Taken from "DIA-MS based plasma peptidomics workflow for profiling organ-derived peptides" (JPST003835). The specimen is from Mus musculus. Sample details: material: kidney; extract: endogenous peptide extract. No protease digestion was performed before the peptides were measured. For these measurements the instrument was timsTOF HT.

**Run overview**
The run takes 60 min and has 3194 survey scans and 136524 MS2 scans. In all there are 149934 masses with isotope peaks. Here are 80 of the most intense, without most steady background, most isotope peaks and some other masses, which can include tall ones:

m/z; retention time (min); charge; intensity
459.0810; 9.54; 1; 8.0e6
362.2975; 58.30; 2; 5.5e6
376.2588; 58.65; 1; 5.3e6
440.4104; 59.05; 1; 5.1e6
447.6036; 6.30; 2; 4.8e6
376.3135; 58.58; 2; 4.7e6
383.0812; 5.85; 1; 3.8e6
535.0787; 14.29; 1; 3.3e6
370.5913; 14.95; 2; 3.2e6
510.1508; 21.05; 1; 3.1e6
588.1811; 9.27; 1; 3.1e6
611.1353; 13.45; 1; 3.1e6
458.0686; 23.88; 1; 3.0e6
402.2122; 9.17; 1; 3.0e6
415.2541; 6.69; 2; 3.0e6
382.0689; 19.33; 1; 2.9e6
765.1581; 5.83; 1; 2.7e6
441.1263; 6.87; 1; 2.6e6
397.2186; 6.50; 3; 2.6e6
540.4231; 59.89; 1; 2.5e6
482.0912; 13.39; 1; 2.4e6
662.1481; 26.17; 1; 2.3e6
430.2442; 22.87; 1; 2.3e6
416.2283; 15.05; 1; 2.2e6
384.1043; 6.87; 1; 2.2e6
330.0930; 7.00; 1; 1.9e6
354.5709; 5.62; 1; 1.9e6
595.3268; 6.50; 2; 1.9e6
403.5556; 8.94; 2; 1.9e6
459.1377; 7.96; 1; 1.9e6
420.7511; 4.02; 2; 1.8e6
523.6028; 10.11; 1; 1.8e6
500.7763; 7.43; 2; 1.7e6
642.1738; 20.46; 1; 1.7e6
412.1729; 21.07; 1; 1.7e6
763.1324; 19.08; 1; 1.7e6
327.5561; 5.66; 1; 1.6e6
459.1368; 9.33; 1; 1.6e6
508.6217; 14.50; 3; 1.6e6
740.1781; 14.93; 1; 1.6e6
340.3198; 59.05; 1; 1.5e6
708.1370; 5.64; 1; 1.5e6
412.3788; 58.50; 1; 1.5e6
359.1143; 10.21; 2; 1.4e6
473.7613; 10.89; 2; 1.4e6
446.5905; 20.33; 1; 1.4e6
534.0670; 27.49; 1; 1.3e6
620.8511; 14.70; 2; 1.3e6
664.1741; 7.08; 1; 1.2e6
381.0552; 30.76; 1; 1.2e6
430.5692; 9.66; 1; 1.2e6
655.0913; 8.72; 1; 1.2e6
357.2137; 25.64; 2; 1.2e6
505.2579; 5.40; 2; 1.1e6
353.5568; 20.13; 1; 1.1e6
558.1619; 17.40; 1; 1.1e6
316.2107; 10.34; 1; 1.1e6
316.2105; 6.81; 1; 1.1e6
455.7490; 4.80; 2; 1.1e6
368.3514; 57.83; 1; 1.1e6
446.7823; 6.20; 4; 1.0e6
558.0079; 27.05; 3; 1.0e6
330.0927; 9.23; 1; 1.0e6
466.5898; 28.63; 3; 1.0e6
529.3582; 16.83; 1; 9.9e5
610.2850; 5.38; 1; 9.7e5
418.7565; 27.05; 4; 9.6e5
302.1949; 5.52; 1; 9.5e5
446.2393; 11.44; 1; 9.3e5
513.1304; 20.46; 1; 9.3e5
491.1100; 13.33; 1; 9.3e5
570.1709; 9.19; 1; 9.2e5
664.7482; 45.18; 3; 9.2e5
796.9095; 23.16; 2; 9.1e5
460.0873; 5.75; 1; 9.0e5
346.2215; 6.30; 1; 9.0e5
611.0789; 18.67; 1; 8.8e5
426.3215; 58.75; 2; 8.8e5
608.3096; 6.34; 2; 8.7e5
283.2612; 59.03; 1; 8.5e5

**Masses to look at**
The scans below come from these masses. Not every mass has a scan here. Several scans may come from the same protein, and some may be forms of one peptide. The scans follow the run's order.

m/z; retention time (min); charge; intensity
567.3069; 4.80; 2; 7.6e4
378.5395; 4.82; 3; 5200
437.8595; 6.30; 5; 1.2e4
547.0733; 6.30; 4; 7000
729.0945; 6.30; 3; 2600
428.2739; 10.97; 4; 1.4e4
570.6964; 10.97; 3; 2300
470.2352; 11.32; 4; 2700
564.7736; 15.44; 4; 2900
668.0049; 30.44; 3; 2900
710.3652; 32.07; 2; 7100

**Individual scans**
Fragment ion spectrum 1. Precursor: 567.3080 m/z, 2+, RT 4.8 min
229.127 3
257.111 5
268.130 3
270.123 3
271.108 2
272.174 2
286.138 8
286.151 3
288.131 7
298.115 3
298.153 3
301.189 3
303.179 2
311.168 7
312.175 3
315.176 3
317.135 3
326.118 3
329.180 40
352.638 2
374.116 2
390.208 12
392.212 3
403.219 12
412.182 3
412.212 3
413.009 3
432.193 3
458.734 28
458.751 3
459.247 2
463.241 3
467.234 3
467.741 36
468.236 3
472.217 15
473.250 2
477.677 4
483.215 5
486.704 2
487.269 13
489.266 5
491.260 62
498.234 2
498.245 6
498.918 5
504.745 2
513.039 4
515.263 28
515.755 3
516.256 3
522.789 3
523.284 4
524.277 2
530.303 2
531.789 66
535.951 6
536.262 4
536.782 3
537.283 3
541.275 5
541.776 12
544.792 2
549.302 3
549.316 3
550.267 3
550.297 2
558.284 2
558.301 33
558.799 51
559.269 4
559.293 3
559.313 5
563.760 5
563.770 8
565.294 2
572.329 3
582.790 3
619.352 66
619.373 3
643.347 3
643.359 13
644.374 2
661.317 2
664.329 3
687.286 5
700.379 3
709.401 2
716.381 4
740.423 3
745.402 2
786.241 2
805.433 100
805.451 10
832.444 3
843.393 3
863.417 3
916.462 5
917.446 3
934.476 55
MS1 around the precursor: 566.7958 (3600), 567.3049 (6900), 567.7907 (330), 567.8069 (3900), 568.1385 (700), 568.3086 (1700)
Peak identities: 229.127 [y2-NH3], 286.151 [y3-NH3], 301.189 [a3], 303.179 [y3], 311.168 [b3-H2O], 329.180 [b3], 390.208 [y4], 403.219 [y7(2+)], 458.734 [y8-H2O(2+)], 467.741 [y8(2+)], 473.250 [y5-H2O], 487.269 [a4], 491.260 [y5], 498.234 [b4-NH3], 515.263 [b4], 522.789 [b9(2+)], 523.284 [y9-NH3(2+)], 531.789 [y9(2+)], 558.301 [precursor-H2O(2+)], 558.799 [precursor-NH3(2+)], 619.352 [y6], 643.359 [b5], 805.433 [y7], 916.462 [y8-H2O], 917.446 [y8-NH3], 934.476 [y8]
Ranked matches:
1. AKEWKTSGRA | 99%

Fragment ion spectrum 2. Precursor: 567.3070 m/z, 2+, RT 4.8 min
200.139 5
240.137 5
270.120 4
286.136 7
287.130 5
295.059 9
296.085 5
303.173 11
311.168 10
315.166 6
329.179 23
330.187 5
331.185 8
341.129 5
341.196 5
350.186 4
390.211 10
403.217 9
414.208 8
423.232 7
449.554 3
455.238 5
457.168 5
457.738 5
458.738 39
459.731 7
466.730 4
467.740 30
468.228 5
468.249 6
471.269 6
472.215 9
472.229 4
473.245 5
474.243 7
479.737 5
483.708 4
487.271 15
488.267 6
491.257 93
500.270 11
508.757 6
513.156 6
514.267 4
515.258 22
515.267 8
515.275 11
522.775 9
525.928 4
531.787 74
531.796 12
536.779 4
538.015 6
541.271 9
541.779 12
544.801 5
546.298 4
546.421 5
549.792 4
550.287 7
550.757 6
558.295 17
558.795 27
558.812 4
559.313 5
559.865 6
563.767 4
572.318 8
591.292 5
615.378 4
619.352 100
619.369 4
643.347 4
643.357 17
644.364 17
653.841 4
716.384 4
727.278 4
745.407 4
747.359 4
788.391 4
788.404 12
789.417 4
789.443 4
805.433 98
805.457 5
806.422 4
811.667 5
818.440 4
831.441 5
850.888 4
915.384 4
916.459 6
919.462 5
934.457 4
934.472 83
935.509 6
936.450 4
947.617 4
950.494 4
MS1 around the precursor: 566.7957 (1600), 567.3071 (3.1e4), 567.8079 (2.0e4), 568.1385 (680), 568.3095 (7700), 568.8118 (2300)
The same precursor as scan 1 and at about the same time. Recurring here: scan 1's y4, y5, y6, y7, y7(2+), y8, y8(2+) and y9(2+).
Peak identities: 200.139 [b2], 303.173 [y3], 311.168 [b3-H2O], 329.179 [b3], 390.211 [y4], 403.217 [y7(2+)], 458.738 [y8-H2O(2+)], 467.740 [y8(2+)], 473.245 [y5-H2O], 491.257 [y5], 514.267 [b9-NH3(2+)], 515.258 [b4], 522.775 [b9(2+)], 531.787 [y9(2+)], 558.295 [precursor-H2O(2+)], 558.795 [precursor-NH3(2+)], 572.318 [internal KEWK], 619.352 [y6], 643.357 [b5], 788.404 [y7-NH3], 805.433 [y7], 831.441 [b7], 916.459 [y8-H2O], 934.472 [y8]
Ranked matches:
1. AKEWKTSGRA | 99%

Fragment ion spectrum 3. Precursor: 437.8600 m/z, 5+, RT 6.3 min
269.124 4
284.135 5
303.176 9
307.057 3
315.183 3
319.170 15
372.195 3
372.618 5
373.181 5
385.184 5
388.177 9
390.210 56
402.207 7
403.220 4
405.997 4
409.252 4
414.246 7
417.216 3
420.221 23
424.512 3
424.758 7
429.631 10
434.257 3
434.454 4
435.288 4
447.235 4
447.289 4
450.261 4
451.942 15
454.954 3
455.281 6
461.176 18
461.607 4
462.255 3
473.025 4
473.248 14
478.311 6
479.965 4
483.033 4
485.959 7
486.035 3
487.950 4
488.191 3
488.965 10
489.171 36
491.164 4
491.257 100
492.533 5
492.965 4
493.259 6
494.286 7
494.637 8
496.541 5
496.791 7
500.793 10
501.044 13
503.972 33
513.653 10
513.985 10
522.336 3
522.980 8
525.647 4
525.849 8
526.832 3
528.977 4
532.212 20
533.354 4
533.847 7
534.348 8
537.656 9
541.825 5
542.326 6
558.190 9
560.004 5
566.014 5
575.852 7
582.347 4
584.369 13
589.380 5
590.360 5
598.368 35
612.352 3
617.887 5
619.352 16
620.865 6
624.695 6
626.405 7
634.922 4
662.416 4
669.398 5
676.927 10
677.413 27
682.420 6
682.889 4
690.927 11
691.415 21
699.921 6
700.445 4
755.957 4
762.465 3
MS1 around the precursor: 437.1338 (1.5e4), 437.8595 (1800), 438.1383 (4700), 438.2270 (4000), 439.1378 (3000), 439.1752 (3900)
Against scan 1, the neutral mass is about 1051.66 Da heavier. Shared peaks include that scan's y3, y4, y5, y6 and y7(2+).
Peak identities: 303.176 [y3], 372.195 [y4-H2O], 373.181 [y4-NH3], 390.210 [y4], 402.207 [internal TSGR], 403.220 [y7(2+)], 434.257 [precursor-H2O(5+)], 434.454 [precursor-NH3(5+)], 473.248 [y5-H2O], 491.257 [y5], 522.980 [b13(3+)], 617.887 [b11-NH3(2+)], 619.352 [y6], 626.405 [b11(2+)], 690.927 [b12(2+)]
Ranked matches:
1. GKIERAKLRAKEWKTSGRA | 90%

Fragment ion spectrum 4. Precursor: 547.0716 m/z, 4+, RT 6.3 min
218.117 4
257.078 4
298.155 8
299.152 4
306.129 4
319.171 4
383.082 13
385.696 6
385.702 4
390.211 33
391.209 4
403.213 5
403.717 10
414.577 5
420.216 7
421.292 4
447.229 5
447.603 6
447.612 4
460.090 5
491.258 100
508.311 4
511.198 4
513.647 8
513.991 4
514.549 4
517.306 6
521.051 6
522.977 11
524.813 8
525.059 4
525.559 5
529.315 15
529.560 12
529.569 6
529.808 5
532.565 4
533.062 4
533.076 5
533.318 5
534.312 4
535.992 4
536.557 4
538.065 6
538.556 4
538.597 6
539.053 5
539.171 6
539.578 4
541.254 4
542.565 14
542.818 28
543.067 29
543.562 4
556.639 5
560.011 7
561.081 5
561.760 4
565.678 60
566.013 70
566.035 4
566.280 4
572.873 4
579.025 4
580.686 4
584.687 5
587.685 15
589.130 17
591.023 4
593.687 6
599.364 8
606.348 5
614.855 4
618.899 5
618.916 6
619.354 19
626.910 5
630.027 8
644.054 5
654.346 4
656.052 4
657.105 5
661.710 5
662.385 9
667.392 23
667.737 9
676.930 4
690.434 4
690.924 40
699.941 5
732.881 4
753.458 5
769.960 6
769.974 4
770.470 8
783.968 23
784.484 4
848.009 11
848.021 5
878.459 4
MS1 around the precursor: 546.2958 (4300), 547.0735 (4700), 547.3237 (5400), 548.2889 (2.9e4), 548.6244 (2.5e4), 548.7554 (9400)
The same neutral mass as scan 3, in a different charge state and at about the same time. Shared peaks include that scan's b12(2+), b13(3+), y4, y5, y6 and y7(2+).
Peak identities: 390.211 [y4], 403.213 [y7(2+)], 491.258 [y5], 522.977 [b13(3+)], 542.565 [precursor-H2O(4+)], 542.818 [precursor-NH3(4+)], 543.067 [precursor-NH3(4+) 13C], 565.678 [b14(3+)], 566.013 [b14(3+) 13C], 599.364 [b15(3+)], 619.354 [y6], 667.392 [y17(3+)], 690.924 [b12(2+)], 783.968 [b13(2+)], 848.009 [b14(2+)]
Ranked matches:
1. GKIERAKLRAKEWKTSGRA | 90%

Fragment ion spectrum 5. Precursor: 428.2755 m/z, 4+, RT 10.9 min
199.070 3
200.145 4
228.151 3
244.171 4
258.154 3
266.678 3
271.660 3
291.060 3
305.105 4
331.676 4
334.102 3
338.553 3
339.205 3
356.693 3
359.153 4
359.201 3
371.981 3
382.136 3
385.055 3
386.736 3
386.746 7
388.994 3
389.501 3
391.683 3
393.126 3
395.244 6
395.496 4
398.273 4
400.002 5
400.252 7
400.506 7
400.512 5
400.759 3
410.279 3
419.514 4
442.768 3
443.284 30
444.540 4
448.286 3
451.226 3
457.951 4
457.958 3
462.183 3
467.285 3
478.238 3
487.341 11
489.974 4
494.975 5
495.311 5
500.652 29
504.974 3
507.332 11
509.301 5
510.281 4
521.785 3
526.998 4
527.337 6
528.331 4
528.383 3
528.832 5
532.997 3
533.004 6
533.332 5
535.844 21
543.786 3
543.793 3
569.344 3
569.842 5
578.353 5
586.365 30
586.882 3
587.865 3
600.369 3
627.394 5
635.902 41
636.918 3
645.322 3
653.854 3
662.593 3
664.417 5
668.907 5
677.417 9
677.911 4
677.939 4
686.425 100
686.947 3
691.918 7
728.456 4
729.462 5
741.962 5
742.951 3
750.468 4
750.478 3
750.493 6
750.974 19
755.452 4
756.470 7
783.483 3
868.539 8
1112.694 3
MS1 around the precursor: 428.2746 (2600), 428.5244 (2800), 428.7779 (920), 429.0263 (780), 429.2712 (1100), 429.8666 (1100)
Peak identities: 244.171 [y4(2+)], 338.553 [y8(3+)], 386.746 [y6(2+)], 400.002 [y14(4+)], 400.252 [internal TGKI], 443.284 [y7(2+)], 457.951 [y12(3+)], 487.341 [y4], 500.652 [y13(3+)], 507.332 [y8(2+)], 527.337 [y9-NH3(2+)], 533.004 [y14(3+)], 535.844 [y9(2+)], 586.365 [y10(2+)], 627.394 [y11-NH3(2+)], 635.902 [y11(2+)], 677.417 [y12-H2O(2+)], 677.911 [y12-NH3(2+)], 686.425 [y12(2+)], 741.962 [y13-NH3(2+)], 750.468 [y13(2+)], 755.452 [y6-NH3], 868.539 [y7-NH3]
Ranked matches:
1. LPKTVTGKIERAKLR | 99%

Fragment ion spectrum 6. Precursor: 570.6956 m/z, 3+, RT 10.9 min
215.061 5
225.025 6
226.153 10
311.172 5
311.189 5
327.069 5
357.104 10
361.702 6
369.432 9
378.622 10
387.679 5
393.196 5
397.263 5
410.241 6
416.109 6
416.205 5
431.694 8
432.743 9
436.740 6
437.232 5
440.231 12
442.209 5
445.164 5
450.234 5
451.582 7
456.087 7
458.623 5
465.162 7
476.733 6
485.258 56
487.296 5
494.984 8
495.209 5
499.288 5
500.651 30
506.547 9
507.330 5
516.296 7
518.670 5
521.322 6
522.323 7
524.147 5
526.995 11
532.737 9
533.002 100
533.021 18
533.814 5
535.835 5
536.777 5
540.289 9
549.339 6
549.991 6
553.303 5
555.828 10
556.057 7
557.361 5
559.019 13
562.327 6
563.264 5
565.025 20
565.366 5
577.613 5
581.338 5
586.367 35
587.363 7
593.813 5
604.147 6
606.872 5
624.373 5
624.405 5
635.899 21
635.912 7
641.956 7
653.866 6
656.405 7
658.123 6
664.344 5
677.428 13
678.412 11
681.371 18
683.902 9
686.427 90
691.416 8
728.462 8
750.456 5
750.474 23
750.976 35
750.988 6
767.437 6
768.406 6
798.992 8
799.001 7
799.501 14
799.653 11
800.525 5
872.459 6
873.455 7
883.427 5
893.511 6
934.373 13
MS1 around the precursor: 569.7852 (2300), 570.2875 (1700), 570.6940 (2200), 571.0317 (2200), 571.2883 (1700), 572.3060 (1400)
The same neutral mass as scan 5, at another charge and at about the same time. Shared peaks include scan 5's y8(2+), y9(2+), y10(2+), y11(2+), y12(2+), y13(2+), y13(3+) and y14(3+).
Peak identities: 500.651 [y13(3+)], 507.330 [y8(2+)], 522.323 [b5-NH3], 533.002 [y14(3+)], 535.835 [y9(2+)], 565.025 [precursor-NH3(3+)], 586.367 [y10(2+)], 635.899 [y11(2+)], 677.428 [y12-H2O(2+)], 686.427 [y12(2+)], 750.474 [y13(2+)], 750.976 [y13(2+) 13C], 799.001 [y14(2+)], 799.501 [y14(2+) 13C]
Ranked matches:
1. LPKTVTGKIERAKLR | 99%

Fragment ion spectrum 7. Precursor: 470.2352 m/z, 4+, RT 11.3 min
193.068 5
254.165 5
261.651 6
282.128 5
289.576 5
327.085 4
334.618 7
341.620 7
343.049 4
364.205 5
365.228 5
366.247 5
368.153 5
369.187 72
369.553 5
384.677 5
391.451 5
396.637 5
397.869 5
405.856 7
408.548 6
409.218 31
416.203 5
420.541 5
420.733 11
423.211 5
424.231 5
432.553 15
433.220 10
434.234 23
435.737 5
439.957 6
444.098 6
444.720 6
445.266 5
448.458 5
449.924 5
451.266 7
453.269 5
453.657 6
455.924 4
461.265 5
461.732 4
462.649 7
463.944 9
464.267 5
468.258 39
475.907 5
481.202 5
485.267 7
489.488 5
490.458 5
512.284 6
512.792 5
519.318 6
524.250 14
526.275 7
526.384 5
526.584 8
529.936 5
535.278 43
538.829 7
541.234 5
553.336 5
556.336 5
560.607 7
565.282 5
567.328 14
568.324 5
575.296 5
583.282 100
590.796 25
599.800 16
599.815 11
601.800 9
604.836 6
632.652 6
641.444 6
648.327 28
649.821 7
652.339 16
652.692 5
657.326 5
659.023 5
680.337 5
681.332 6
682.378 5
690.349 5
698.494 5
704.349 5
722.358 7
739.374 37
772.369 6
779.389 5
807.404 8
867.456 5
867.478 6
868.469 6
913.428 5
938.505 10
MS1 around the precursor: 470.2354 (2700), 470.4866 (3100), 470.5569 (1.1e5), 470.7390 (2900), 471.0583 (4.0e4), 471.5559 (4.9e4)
Peak identities: 254.165 [b2], 369.187 [b3], 409.218 [y3], 432.553 [y11(3+)], 434.234 [y7(2+)], 468.258 [b4], 524.250 [y4], 526.275 [y9-H2O(2+)], 535.278 [y9(2+)], 565.282 [b5-H2O], 583.282 [b5], 590.796 [y10-H2O(2+)], 599.800 [y10(2+)], 648.327 [y11(2+)], 652.339 [y5], 680.337 [b6], 722.358 [y6-NH3], 739.374 [y6], 867.478 [y7], 938.505 [y8]
Ranked matches:
1. RPDVDPEMAKSKDSFR | 99%

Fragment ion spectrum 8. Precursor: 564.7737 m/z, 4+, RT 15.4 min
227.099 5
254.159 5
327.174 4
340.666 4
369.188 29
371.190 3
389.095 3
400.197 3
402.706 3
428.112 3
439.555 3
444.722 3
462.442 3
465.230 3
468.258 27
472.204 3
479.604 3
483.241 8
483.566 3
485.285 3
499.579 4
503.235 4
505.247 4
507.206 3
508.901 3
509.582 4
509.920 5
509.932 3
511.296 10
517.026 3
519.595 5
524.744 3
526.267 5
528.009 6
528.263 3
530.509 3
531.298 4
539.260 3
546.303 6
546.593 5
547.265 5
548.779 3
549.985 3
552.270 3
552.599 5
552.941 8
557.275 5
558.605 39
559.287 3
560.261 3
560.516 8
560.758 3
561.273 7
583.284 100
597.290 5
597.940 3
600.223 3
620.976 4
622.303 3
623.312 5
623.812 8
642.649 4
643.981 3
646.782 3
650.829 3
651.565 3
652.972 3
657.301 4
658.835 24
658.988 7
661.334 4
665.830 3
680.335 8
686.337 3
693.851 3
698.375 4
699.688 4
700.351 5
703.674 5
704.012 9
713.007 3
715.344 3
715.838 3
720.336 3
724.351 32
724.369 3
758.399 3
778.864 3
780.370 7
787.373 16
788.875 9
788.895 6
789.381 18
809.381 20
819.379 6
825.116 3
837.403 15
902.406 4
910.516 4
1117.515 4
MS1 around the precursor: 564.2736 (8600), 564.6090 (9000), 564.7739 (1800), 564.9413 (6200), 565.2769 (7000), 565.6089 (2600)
Against scan 7, this peptide measures about 378.15 Da heavier. Recurring here: that scan's b2, b3, b4, b5 and b6. Shifted by that mass, divided by the ion's charge: scan 7's y3 to 787.373 (y6 here), y4 to 902.406 (y7 here), y6 to 1117.515 (y9 here), y7(2+) to 623.312 (y10(2+) here), y9(2+) to 724.351 (y12(2+) here).
Peak identities: 254.159 [b2], 340.666 [b6(2+)], 369.188 [b3], 439.555 [y11(3+)], 468.258 [b4], 483.241 [y12(3+)], 557.275 [internal PEMAK], 558.605 [y14(3+)], 560.261 [precursor-H2O(4+)], 560.516 [precursor-NH3(4+)], 561.273 [b10-H2O(2+)], 583.284 [b5], 623.312 [y10(2+)], 623.812 [y10(2+) 13C], 658.835 [y11(2+)], 680.335 [b6], 700.351 [y5], 713.007 [b18(3+)], 715.344 [y12-H2O(2+)], 715.838 [y12-NH3(2+)], 724.351 [y12(2+)], 778.864 [b14(2+)], 780.370 [y13-NH3(2+)], 787.373 [y6], 788.875 [y13(2+)], 809.381 [b7], 837.403 [y14(2+)], 902.406 [y7], 1117.515 [y9]
Ranked matches:
1. RPDVDPEMAKSKDSFRNYT | 99%

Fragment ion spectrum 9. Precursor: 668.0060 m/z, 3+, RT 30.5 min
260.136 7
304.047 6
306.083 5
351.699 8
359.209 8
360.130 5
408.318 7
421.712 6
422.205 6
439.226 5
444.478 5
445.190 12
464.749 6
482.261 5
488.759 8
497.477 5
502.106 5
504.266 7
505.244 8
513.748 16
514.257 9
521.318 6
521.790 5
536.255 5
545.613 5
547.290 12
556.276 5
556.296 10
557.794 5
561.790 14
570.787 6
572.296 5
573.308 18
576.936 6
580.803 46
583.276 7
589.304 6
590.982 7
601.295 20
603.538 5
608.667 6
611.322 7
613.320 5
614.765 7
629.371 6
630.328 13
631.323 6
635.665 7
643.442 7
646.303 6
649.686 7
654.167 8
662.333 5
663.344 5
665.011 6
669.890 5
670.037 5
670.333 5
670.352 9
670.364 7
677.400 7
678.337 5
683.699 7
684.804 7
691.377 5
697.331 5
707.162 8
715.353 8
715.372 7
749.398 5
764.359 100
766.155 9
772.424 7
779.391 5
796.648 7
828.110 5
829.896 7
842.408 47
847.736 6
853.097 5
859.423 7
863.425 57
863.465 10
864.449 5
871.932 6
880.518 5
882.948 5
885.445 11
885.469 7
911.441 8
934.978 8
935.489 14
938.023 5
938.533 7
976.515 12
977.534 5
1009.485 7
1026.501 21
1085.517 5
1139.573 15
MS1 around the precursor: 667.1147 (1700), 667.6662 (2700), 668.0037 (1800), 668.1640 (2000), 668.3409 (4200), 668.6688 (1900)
Peak identities: 359.209 [b3], 421.712 [b8(2+)], 445.190 [y4], 488.759 [y8(2+)], 505.244 [b10-NH3(2+)], 513.748 [b10(2+)], 556.276 [b5-NH3], 572.296 [y10-NH3(2+)], 573.308 [b5], 580.803 [y10(2+)], 583.276 [y5-H2O], 601.295 [y5], 611.322 [b12-NH3(2+)], 630.328 [b6], 662.333 [precursor-NH3(3+)], 678.337 [y12-NH3(2+)], 715.353 [y13(2+)], 764.359 [y6], 842.408 [b8], 863.425 [y7], 871.932 [y16(2+)], 885.445 [b16(2+)], 934.978 [b17(2+)], 976.515 [y8], 1009.485 [b10-NH3], 1026.501 [b10], 1139.573 [b11]
Ranked matches:
1. MKVDVGPDPSLVYRPDVD | 99%

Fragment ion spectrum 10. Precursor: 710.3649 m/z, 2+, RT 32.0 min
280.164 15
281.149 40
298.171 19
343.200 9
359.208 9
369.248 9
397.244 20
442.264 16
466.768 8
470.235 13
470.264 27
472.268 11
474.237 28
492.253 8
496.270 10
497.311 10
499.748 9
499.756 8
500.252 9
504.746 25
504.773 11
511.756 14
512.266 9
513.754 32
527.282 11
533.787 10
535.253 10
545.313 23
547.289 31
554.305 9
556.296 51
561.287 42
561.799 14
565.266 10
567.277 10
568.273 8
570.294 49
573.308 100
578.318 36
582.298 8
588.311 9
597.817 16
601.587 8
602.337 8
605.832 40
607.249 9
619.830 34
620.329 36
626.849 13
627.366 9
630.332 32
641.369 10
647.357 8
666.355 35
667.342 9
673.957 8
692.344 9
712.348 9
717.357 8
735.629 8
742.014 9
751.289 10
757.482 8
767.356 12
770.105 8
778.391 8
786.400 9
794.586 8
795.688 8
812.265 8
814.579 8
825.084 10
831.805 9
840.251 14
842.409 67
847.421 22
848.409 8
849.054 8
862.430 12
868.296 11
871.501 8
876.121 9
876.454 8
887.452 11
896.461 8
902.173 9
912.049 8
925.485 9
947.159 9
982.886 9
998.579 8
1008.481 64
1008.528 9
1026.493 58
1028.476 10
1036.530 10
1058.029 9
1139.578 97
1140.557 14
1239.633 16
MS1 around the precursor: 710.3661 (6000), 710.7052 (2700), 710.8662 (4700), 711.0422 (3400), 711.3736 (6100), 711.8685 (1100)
Relative to scan 9, the neutral mass is about 582.28 Da lighter. Recurring here: scan 9's b3, b5, b6, b8, b10, b10(2+) and b11. Moved by the same mass: scan 9's y7 to 281.149 (y2 here).
Peak identities: 281.149 [y2], 343.200 [internal KVD], 359.208 [b3], 397.244 [internal PSLV], 442.264 [internal KVDV], 470.235 [b9(2+)], 474.237 [b4], 504.746 [b10-H2O(2+)], 513.754 [b10(2+)], 545.313 [a5], 561.287 [b11-H2O(2+)], 570.294 [b11(2+)], 573.308 [b5], 578.318 [y5], 602.337 [a6], 619.830 [b12(2+)], 620.329 [b12(2+) 13C], 630.332 [b6], 842.409 [b8], 847.421 [y8], 1008.481 [b10-H2O], 1026.493 [b10], 1139.578 [b11]
Ranked matches:
1. MKVDVGPDPSLVY | 99%

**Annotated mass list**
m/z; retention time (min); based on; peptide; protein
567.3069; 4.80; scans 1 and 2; AKEWKTSGRA; Acsm2
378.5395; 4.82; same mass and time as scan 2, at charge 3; AKEWKTSGRA; Acsm2
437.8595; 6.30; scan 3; GKIERAKLRAKEWKTSGRA; Acsm2
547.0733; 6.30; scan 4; GKIERAKLRAKEWKTSGRA; Acsm2
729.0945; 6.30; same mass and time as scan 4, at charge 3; GKIERAKLRAKEWKTSGRA; Acsm2
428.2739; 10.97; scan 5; LPKTVTGKIERAKLR; Acsm2
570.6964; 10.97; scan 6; LPKTVTGKIERAKLR; Acsm2
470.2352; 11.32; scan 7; RPDVDPEMAKSKDSFR; Miox
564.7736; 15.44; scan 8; RPDVDPEMAKSKDSFRNYT; Miox
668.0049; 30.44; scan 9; MKVDVGPDPSLVYRPDVD; Miox
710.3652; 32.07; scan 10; MKVDVGPDPSLVY; Miox

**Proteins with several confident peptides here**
- Scans 1, 2, 3, 4, 5 and 6: 3 peptides of Acyl-coenzyme A synthetase ACSM2, mitochondrial (Acsm2, Q8K0L3). These scans cover residues 551-575 of its 575 residues.
- Scans 7, 8, 9 and 10: 4 peptides of Inositol oxygenase (Miox, Q9QXN5). These scans cover residues 1-32 of its 285 residues.